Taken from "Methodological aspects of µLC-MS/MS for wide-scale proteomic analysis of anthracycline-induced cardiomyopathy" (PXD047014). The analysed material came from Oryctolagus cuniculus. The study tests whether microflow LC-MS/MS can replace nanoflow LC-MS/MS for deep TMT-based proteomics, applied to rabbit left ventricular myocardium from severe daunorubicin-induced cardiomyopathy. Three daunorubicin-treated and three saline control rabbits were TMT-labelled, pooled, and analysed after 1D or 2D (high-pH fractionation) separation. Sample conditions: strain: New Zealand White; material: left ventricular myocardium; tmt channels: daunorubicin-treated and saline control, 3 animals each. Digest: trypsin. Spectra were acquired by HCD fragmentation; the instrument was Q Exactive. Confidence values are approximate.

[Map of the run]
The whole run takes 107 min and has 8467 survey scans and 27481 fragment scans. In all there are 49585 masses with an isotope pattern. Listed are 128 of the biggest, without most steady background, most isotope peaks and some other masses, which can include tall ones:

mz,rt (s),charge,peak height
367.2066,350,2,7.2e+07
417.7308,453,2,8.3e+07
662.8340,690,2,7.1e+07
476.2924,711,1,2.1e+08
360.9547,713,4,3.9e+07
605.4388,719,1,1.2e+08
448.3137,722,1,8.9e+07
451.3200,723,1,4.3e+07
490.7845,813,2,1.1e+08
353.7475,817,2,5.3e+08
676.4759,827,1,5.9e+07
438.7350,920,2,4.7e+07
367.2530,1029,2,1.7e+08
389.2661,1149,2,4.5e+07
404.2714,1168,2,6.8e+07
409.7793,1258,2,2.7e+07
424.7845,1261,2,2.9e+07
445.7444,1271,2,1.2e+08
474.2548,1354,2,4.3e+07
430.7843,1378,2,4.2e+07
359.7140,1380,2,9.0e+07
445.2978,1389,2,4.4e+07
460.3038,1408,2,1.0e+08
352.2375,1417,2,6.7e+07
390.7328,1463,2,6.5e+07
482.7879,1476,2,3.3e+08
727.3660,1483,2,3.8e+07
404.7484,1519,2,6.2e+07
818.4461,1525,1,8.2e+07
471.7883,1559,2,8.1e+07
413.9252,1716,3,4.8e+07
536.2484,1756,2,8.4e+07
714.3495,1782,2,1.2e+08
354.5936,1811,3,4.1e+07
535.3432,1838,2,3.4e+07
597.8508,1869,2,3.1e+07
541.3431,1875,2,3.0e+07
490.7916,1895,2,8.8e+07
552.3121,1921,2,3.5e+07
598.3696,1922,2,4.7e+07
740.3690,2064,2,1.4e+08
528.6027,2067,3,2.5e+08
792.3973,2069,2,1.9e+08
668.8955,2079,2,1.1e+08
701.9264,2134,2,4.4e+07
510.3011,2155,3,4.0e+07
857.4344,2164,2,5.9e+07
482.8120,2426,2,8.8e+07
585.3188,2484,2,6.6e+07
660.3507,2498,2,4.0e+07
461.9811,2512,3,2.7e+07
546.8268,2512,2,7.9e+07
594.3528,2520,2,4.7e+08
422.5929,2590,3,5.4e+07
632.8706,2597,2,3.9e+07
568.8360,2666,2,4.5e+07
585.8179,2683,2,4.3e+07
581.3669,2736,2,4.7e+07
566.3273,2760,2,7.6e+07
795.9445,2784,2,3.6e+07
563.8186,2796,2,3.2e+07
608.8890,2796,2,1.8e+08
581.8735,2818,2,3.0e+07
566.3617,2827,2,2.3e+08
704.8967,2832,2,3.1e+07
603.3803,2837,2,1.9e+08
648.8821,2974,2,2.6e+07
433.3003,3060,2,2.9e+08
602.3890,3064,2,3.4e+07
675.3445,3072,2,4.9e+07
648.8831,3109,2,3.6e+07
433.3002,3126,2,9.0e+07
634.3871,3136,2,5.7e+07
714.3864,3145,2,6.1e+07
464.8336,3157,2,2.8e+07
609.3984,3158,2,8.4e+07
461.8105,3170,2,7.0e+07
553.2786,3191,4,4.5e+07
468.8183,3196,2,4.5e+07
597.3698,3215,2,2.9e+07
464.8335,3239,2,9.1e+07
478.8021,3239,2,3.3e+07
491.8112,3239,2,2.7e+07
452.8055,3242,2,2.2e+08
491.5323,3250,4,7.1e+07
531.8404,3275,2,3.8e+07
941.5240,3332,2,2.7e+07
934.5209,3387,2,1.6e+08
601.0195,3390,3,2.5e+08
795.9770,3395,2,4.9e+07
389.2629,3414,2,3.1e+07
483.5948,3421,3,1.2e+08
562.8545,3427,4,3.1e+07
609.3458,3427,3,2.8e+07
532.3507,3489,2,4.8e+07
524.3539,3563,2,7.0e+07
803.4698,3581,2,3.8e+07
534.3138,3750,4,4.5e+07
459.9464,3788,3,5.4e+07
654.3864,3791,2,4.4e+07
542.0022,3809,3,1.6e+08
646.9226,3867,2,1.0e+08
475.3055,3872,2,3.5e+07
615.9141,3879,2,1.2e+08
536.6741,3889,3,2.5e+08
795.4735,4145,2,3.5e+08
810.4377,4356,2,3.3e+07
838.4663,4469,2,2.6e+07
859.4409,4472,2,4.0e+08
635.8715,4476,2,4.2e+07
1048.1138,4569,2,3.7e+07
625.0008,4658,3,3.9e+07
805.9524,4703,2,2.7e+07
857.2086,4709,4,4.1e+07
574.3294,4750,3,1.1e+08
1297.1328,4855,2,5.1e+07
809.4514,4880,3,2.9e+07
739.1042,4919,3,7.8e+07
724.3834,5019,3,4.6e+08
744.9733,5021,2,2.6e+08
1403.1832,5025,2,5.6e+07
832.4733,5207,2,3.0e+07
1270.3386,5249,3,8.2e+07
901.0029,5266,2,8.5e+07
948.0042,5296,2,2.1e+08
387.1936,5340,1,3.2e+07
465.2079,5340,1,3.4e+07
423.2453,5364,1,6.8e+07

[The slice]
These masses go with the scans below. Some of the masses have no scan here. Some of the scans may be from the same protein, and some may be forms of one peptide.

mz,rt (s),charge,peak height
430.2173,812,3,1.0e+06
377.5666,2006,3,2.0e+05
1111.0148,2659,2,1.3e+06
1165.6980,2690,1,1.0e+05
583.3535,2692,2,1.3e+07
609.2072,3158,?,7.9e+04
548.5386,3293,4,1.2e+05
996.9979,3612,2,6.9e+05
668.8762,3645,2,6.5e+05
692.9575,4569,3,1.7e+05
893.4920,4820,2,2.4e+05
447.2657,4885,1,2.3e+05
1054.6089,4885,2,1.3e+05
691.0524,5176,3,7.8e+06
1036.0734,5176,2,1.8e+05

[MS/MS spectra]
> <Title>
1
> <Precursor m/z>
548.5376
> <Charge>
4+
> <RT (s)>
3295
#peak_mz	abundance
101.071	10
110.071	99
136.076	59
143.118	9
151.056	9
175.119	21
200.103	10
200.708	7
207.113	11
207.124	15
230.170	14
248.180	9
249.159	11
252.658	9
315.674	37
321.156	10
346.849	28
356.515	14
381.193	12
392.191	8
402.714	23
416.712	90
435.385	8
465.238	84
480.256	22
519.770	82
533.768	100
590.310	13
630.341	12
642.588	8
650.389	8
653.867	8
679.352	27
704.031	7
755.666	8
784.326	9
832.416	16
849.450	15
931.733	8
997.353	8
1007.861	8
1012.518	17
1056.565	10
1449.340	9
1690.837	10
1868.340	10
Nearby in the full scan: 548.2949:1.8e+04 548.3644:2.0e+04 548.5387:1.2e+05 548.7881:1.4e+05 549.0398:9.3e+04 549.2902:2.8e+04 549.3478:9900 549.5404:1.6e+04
Peak labels: 175.119 y1; 480.256 y4; 679.352 y6; 849.450 y8; 1012.518 y9; 630.341 b3; 315.674 b3^2+; 381.193 b4^2+; 832.416 b5; 416.712 b5^2+; 465.238 b6^2+; 533.768 b7^2+; 590.310 b8^2+; 321.156 y2-17; 392.191 y3-17; 200.103 int. AQ; 101.071 imm Q; 110.071 imm H; 136.076 imm Y; 230.170 intact tag
Proposed peptide: [TMT6plex]-REDMAPHIYAVAQAAYR
Certainty: 99%

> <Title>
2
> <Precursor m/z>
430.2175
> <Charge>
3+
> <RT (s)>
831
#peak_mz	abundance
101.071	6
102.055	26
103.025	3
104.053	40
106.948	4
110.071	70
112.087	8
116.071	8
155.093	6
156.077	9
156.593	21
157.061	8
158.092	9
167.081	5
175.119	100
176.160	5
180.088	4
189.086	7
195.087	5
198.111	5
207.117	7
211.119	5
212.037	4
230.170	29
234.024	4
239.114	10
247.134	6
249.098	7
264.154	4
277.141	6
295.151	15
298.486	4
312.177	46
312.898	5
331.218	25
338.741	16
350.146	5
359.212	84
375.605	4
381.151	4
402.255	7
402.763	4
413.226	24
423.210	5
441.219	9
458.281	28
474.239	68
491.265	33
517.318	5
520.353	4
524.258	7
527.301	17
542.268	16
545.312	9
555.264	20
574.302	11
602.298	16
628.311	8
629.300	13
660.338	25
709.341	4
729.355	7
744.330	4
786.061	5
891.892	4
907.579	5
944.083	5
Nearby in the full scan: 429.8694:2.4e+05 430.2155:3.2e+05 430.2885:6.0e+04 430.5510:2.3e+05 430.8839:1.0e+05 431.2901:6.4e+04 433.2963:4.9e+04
Peak labels: 175.119 y1; 312.177 y2; 156.593 y2^2+; 413.226 y3; 207.117 y3^2+; 542.268 y4; 629.300 y5; 744.330 y6; 359.212 b1; 458.281 b2; 545.312 b3; 660.338 b4; 158.092 y1-17; 295.151 y2-17; 198.111 y3-18^2+; 524.258 y4-18; 527.301 b3-18; 729.355 b5-18; 331.218 a1; 517.318 a3; 211.119 int. TH-28; 239.114 int. TH; 102.055 imm E; 110.071 imm H; 112.087 imm R-17; 230.170 intact tag
Proposed peptide: [TMT6plex]-EVSDSETHR
Certainty: 99%

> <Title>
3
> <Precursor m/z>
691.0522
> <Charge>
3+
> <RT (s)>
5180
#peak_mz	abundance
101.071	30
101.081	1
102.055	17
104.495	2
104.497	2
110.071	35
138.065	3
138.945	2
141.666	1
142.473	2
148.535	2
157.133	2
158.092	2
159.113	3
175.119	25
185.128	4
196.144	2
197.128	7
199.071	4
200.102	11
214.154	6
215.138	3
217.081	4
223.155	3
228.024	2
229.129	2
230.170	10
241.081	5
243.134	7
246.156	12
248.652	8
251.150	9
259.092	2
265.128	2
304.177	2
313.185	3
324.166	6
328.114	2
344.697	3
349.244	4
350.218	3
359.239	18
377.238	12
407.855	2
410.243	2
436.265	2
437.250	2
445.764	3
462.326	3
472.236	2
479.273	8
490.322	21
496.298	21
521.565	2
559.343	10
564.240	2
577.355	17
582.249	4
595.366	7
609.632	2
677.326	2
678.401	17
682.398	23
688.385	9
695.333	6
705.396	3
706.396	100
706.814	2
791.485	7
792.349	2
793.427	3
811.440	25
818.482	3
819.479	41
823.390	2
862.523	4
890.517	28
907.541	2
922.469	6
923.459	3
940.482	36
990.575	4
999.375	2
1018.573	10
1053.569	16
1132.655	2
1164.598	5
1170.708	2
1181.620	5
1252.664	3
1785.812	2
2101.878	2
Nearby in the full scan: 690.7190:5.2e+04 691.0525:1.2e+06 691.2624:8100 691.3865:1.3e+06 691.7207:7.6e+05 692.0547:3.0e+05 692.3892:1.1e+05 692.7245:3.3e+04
Peak labels: 175.119 y1; 246.156 y2; 359.239 y3; 496.298 y4; 248.652 y4^2+; 595.366 y5; 682.398 y6; 811.440 y7; 940.482 y8; 1053.569 y9; 1181.620 y10; 1252.664 y11; 377.238 b1; 490.322 b2; 577.355 b3; 706.396 b4; 819.479 b5; 890.517 b6; 1018.573 b7; 158.092 y1-17; 229.129 y2-17; 479.273 y4-17; 793.427 y7-18; 922.469 y8-18; 923.459 y8-17; 1164.598 y10-17; 559.343 b3-18; 688.385 b4-18; 349.244 a1; 462.326 a2; 678.401 a4; 791.485 a5; 862.523 a6; 990.575 a7; 157.133 int. LA-28; 185.128 int. LA; 199.071 int. SE-18; 200.102 int. AQ; 215.138 int. EL-28; 217.081 int. SE; 223.155 int. HL-28; 241.081 int. EE-18; 243.134 int. EL; 251.150 int. HL; 259.092 int. EE; 313.185 int. LAQ; 324.166 int. SVH; 350.218 int. VHL; 437.250 int. SVHL; 101.071 imm Q; 102.055 imm E; 110.071 imm H; 230.170 intact tag
Proposed peptide: [TMT6plex]-FLSELAQLEESVHLAR
Certainty: 99%

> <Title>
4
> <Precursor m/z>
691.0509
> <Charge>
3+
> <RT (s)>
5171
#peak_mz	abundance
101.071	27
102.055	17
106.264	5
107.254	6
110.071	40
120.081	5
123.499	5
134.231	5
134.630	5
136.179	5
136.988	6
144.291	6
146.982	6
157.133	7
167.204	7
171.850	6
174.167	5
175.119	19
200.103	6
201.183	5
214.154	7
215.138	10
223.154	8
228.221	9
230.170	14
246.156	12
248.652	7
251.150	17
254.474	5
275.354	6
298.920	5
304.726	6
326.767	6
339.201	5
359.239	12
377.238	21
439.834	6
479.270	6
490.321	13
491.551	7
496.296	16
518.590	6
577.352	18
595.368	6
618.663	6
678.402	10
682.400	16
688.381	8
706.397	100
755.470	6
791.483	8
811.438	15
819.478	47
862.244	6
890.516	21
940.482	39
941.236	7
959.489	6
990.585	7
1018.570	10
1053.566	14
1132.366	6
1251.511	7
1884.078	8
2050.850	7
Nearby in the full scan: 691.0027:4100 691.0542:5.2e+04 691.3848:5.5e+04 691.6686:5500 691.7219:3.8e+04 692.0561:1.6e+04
The same precursor as scan 3 and at about the same time. The peaks in common include that scan's y3, y4, y4^2+, y5, y6, y7, y8 and y9.
Peak labels: 175.119 y1; 246.156 y2; 359.239 y3; 496.296 y4; 248.652 y4^2+; 595.368 y5; 682.400 y6; 811.438 y7; 940.482 y8; 1053.566 y9; 377.238 b1; 490.321 b2; 577.352 b3; 706.397 b4; 819.478 b5; 890.516 b6; 1018.570 b7; 479.270 y4-17; 688.381 b4-18; 678.402 a4; 791.483 a5; 990.585 a7; 200.103 int. AQ; 223.154 int. HL-28; 251.150 int. HL; 101.071 imm Q; 102.055 imm E; 110.071 imm H; 120.081 imm F; 230.170 intact tag
Proposed peptide: [TMT6plex]-FLSELAQLEESVHLAR
Certainty: 99%

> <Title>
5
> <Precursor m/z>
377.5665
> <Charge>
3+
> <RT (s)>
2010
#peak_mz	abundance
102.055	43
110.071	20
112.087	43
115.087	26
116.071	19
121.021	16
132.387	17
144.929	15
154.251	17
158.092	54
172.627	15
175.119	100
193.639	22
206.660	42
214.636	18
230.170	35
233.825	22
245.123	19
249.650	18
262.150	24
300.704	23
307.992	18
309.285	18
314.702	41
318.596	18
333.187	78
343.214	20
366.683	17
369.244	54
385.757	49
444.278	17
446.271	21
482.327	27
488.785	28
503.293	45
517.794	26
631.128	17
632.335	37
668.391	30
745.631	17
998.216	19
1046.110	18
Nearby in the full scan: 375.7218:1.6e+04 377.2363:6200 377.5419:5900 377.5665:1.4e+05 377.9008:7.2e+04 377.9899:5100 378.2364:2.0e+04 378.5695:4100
Peak labels: 175.119 y1; 262.150 y2; 333.187 y3; 446.271 y4; 503.293 y5; 632.335 y6; 193.639 b1^2+; 314.702 b3^2+; 343.214 b4^2+; 158.092 y1-17; 245.123 y2-17; 214.636 y4-18^2+; 482.327 b2-17; 668.391 b4-17; 102.055 imm E; 112.087 imm R-17; 230.170 intact tag
Proposed peptide: [TMT6plex]-RLEGLASR
Certainty: 99%

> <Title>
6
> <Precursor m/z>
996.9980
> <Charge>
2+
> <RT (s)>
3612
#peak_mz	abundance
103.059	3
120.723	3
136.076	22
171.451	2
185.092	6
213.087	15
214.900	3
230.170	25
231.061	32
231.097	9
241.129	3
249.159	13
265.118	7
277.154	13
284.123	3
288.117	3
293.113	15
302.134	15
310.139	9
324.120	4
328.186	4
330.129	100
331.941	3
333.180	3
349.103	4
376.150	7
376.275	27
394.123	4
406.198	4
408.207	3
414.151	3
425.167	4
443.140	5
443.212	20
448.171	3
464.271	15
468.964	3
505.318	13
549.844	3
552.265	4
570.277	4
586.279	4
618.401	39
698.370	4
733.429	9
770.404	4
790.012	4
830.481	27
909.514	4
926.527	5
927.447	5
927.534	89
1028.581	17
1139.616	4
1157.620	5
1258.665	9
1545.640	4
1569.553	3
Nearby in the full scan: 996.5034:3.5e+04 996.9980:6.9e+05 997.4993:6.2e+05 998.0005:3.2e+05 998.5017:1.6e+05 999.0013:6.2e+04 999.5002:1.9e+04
Peak labels: 376.275 y1; 505.318 y2; 618.401 y3; 733.429 y4; 830.481 y5; 927.534 y6; 1028.581 y7; 1157.620 y8; 1258.665 y9; 231.061 b2; 330.129 b3; 443.212 b4; 909.514 y6-18; 1139.616 y8-18; 302.134 a3; 185.092 int. PD-28; 213.087 int. PD; 231.097 int. ET; 249.159 int. LY-28; 265.118 int. YE-28; 277.154 int. LY; 293.113 int. YE; 310.139 int. PPD; 328.186 int. DVL; 406.198 int. LYE; 552.265 int. PPDLE; 136.076 imm Y; 230.170 intact tag
Proposed peptide: DDVLYETETPPDLEK[TMT6plex]
Certainty: 99%

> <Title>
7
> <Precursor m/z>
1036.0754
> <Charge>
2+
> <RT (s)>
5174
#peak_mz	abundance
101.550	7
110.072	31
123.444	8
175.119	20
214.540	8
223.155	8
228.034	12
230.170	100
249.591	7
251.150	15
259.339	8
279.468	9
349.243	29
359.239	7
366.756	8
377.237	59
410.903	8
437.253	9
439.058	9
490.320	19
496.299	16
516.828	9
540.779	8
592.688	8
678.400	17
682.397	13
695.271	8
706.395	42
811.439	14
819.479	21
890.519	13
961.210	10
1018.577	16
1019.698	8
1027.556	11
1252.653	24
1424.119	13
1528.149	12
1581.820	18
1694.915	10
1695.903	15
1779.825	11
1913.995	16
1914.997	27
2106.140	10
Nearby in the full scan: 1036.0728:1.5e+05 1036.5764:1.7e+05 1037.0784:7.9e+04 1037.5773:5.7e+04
The same neutral mass as scan 3, at another charge and at about the same time. Shared peaks include that scan's b6, b7, y1, y3, y4, y6, y7 and y11.
Peak labels: 175.119 y1; 359.239 y3; 496.299 y4; 682.397 y6; 811.439 y7; 1252.653 y11; 1581.820 y14; 1694.915 y15; 377.237 b1; 490.320 b2; 706.395 b4; 819.479 b5; 890.519 b6; 1018.577 b7; 349.243 a1; 678.400 a4; 1027.556 precursor-17^2+; 223.155 int. HL-28; 251.150 int. HL; 437.253 int. SVHL; 110.072 imm H; 230.170 intact tag
Proposed peptide: [TMT6plex]-FLSELAQLEESVHLAR
Certainty: 99%

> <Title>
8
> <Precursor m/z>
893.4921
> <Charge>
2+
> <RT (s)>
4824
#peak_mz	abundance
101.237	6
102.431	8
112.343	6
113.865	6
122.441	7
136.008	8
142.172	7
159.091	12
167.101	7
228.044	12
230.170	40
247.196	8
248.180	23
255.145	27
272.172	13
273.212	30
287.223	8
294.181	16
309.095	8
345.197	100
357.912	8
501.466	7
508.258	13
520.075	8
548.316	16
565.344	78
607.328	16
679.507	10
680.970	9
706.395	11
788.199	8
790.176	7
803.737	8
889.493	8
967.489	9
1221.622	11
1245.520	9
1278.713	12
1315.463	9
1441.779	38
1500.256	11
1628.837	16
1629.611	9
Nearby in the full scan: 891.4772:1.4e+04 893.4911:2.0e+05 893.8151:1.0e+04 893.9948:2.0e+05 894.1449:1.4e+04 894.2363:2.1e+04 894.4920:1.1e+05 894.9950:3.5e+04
Peak labels: 272.172 y2; 565.344 y5; 967.489 y8; 1278.713 y11; 1441.779 y12; 345.197 b1; 508.258 b2; 607.328 b3; 706.395 b4; 1221.622 b8; 255.145 y2-17; 548.316 y5-17; 889.493 b6-17; 294.181 int. PPV; 159.091 imm W; 230.170 intact tag
Proposed peptide: [TMT6plex]-N[Deamidated]YVVLSWEPPVPR
Certainty: 99%

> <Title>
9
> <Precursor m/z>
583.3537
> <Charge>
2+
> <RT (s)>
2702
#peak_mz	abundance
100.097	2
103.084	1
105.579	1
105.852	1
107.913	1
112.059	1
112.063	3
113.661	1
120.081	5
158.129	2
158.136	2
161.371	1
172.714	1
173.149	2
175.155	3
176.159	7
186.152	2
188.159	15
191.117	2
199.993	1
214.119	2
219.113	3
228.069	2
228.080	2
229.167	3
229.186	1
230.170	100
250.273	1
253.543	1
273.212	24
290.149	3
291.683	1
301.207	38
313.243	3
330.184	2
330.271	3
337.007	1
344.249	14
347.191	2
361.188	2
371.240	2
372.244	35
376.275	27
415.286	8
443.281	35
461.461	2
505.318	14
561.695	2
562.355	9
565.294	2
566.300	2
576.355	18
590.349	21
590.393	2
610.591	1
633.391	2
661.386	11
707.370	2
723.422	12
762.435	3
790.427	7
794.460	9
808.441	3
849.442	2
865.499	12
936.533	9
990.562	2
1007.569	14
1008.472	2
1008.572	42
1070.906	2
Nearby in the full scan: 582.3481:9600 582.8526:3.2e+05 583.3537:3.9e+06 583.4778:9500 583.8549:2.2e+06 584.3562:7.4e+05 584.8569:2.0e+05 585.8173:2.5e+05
Peak labels: 376.275 y1; 505.318 y2; 576.355 y3; 723.422 y4; 794.460 y5; 865.499 y6; 301.207 b1; 372.244 b2; 443.281 b3; 590.349 b4; 661.386 b5; 790.427 b6; 273.212 a1; 344.249 a2; 415.286 a3; 562.355 a4; 633.391 a5; 762.435 a6; 191.117 int. AF-28; 219.113 int. AF; 290.149 int. AAF; 361.188 int. AAFA; 120.081 imm F; 230.170 intact tag
Proposed peptide: [TMT6plex]-AAAFAEK[TMT6plex]
Certainty: 99%

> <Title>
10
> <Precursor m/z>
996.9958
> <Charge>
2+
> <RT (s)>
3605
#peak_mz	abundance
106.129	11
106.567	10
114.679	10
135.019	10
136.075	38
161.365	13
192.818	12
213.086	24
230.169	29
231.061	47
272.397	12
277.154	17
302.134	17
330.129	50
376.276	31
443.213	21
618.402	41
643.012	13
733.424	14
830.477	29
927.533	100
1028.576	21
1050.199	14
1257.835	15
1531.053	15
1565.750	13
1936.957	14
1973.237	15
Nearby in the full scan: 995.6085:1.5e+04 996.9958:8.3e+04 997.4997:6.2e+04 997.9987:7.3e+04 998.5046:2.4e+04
The same precursor as scan 6 and at about the same time. Recurring here: that scan's b3, b4, y1, y3, y4, y5, y6 and y7.
Peak labels: 376.276 y1; 618.402 y3; 733.424 y4; 830.477 y5; 927.533 y6; 1028.576 y7; 231.061 b2; 330.129 b3; 443.213 b4; 302.134 a3; 213.086 int. PD; 277.154 int. LY; 136.075 imm Y; 230.169 intact tag
Proposed peptide: DDVLYETETPPDLEK[TMT6plex]
Certainty: 99%

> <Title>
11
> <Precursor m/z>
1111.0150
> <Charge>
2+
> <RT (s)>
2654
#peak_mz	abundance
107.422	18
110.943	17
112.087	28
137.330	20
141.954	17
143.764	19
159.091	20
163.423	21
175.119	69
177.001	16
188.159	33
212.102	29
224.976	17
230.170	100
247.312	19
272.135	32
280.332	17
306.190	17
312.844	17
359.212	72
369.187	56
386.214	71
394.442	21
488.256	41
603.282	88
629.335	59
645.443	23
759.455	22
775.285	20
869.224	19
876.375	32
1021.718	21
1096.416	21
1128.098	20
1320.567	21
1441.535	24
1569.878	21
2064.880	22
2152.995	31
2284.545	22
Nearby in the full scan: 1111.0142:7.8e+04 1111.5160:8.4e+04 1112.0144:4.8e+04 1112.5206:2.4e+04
Peak labels: 175.119 y1; 386.214 y3; 629.335 y6; 359.212 b1; 488.256 b2; 603.282 b3; 876.375 b6; 272.135 y2-17; 369.187 y3-17; 212.102 int. PN; 112.087 imm R-17; 159.091 imm W; 230.170 intact tag
Proposed peptide: [TMT6plex]-EEDSGEWSTVNEAATPNR
Certainty: 90%

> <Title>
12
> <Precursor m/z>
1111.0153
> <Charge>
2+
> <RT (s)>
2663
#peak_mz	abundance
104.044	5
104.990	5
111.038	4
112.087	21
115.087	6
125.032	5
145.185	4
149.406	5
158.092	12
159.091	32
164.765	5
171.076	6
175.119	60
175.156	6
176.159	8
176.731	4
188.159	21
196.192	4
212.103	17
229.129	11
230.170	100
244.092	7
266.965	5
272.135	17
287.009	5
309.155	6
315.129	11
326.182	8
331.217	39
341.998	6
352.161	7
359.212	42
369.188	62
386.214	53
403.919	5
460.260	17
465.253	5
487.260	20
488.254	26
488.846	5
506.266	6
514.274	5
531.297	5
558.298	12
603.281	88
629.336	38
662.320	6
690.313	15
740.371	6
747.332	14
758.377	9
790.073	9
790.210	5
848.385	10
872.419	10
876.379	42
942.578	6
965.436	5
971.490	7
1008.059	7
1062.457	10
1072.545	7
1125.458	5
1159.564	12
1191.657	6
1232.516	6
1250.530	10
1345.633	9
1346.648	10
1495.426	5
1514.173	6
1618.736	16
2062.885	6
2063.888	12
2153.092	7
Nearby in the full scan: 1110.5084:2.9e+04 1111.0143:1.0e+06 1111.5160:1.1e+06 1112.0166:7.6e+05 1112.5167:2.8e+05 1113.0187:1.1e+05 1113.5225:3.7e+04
The same precursor as scan 11 and at about the same time. The peaks in common include that scan's b1, b2, b3, b6, y1, y3 and y6.
Peak labels: 175.119 y1; 386.214 y3; 487.260 y4; 558.298 y5; 629.336 y6; 758.377 y7; 872.419 y8; 971.490 y9; 1072.545 y10; 1159.564 y11; 1345.633 y12; 1618.736 y15; 359.212 b1; 488.254 b2; 603.281 b3; 690.313 b4; 747.332 b5; 876.379 b6; 1062.457 b7; 1250.530 b9; 158.092 y1-17; 272.135 y2-17; 369.188 y3-17; 740.371 y7-18; 1232.516 b9-18; 331.217 a1; 460.260 a2; 662.320 a4; 848.385 a6; 212.103 int. PN; 244.092 int. NE; 315.129 int. NEA; 112.087 imm R-17; 159.091 imm W; 230.170 intact tag
Proposed peptide: [TMT6plex]-EEDSGEWSTVNEAATPNR
Certainty: 99%

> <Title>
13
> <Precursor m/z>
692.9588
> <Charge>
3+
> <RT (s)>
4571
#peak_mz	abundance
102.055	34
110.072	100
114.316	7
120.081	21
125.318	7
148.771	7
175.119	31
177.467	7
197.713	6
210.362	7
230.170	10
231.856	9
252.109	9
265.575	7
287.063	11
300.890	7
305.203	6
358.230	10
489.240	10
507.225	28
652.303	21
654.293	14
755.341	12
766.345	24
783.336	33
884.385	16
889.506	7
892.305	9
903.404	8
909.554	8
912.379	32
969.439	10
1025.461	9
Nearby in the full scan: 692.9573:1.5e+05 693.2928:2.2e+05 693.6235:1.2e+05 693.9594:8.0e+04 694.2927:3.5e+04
Peak labels: 175.119 y1; 489.240 y4; 652.303 y5; 766.345 y6; 903.404 y7; 358.230 b2; 507.225 b3; 654.293 b4; 783.336 b5; 912.379 b6; 1025.461 b7; 755.341 a5; 884.385 a6; 252.109 int. HN; 287.063 int. C[Methylthio]H; 102.055 imm E; 110.072 imm H; 120.081 imm F; 230.170 intact tag
Proposed peptide: [TMT6plex]-GAC[Methylthio]FEELC[Methylthio]HNYAQDR
Certainty: 99%

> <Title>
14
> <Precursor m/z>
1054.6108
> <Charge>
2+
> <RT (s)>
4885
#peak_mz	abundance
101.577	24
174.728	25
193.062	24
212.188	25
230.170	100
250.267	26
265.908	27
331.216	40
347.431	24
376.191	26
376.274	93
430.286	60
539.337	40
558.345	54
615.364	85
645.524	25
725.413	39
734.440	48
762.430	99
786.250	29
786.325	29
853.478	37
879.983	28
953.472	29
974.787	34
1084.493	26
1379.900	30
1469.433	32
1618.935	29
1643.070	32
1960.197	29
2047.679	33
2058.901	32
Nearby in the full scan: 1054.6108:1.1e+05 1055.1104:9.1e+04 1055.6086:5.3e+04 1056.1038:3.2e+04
Peak labels: 376.274 y1; 539.337 y2; 725.413 y3; 853.478 y4; 331.216 b1; 430.286 b2; 558.345 b3; 615.364 b4; 762.430 b5; 734.440 a5; 230.170 intact tag
Proposed peptide: [TMT6plex]-TVQGFPTPVVQWYK[TMT6plex]
Certainty: 90%

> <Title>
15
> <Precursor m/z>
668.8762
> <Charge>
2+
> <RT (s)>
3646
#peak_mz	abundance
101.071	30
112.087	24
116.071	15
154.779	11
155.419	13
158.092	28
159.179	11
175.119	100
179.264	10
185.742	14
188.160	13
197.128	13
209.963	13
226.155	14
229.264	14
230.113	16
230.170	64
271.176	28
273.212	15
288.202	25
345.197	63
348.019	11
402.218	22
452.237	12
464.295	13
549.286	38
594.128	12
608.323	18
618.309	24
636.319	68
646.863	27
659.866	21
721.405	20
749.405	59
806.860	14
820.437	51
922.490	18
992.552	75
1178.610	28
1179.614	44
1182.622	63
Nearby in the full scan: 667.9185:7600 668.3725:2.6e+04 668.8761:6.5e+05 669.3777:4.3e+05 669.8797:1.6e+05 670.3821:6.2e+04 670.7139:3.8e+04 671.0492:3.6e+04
Peak labels: 175.119 y1; 288.202 y2; 992.552 y9; 345.197 b1; 402.218 b2; 549.286 b3; 636.319 b4; 749.405 b5; 820.437 b6; 158.092 y1-17; 271.176 y2-17; 618.309 b4-18; 608.323 a4; 721.405 a5; 659.866 precursor-18^2+; 230.113 int. TQ; 101.071 imm Q; 112.087 imm R-17; 230.170 intact tag
Proposed peptide: [TMT6plex]-DGFSLATQLR
Certainty: 99%

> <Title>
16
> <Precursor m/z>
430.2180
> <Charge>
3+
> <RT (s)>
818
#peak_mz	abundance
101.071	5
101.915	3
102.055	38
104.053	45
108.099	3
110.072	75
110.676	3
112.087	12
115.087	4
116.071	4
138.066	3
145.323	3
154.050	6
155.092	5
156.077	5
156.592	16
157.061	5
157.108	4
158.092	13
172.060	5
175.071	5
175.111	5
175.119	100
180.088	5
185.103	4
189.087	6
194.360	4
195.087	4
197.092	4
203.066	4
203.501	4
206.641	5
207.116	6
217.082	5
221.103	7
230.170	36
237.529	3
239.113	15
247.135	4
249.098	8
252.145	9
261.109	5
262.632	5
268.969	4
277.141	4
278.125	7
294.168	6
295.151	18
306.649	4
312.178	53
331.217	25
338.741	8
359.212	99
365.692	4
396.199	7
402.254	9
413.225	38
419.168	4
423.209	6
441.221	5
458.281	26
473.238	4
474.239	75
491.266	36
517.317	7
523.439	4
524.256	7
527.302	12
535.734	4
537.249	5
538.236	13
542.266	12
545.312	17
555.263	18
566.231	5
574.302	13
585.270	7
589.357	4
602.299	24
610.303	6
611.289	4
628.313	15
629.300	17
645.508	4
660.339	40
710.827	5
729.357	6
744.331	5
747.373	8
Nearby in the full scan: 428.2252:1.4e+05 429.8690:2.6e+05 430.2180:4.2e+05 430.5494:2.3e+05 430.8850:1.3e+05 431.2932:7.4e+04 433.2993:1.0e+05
The same precursor as scan 2 and at about the same time. Recurring here: that scan's y1, y2, y2^2+, y3, y3^2+, y4, y5 and y6.
Peak labels: 175.119 y1; 312.178 y2; 156.592 y2^2+; 413.225 y3; 207.116 y3^2+; 542.266 y4; 629.300 y5; 744.331 y6; 359.212 b1; 458.281 b2; 545.312 b3; 660.339 b4; 747.373 b5; 157.108 y1-18; 158.092 y1-17; 294.168 y2-18; 295.151 y2-17; 396.199 y3-17; 524.256 y4-18; 262.632 y4-18^2+; 611.289 y5-18; 527.302 b3-18; 729.357 b5-18; 331.217 a1; 517.317 a3; 175.071 int. SD-28; 189.087 int. SE-28; 203.066 int. SD; 217.082 int. SE; 221.103 int. TH-18; 239.113 int. TH; 102.055 imm E; 110.072 imm H; 112.087 imm R-17; 230.170 intact tag
Proposed peptide: [TMT6plex]-EVSDSETHR
Certainty: 99%

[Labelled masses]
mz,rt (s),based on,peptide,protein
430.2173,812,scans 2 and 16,[TMT6plex]-EVSDSETHR,MYOM2
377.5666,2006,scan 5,[TMT6plex]-RLEGLASR,MYO18A
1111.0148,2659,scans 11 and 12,[TMT6plex]-EEDSGEWSTVNEAATPNR,MYOM2
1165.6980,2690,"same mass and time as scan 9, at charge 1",[TMT6plex]-AAAFAEK[TMT6plex],MYOM2
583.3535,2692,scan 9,[TMT6plex]-AAAFAEK[TMT6plex],MYOM2
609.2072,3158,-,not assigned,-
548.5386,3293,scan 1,[TMT6plex]-REDMAPHIYAVAQAAYR,MYO18A
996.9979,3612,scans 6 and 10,DDVLYETETPPDLEK[TMT6plex],MYOM2
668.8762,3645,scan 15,[TMT6plex]-DGFSLATQLR,MYO18A
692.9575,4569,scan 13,[TMT6plex]-GAC[Methylthio]FEELC[Methylthio]HNYAQDR,MYO18A
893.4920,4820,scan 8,[TMT6plex]-N[Deamidated]YVVLSWEPPVPR,MYOM2
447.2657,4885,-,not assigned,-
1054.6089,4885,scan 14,[TMT6plex]-TVQGFPTPVVQWYK[TMT6plex],MYOM2
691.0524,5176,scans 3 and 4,[TMT6plex]-FLSELAQLEESVHLAR,MYOM2
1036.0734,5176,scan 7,[TMT6plex]-FLSELAQLEESVHLAR,MYOM2

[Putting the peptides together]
- Scans 1, 5, 13 and 15: 4 peptides of Myosin XVIIIA (MYO18A, A0A5F9D4G0). These scans cover residues 358-367, 467-483, 803-817 and 1839-1846 of its 2435 residues.
- Scans 2, 3, 4, 6, 7, 8, 9, 10, 11, 12, 14 and 16: 7 peptides of Myomesin 2 (MYOM2, G1T4T6). These scans cover residues 109-124, 181-194, 475-487, 803-820, 1005-1013, 1116-1130 and 1285-1291 of its 1415 residues.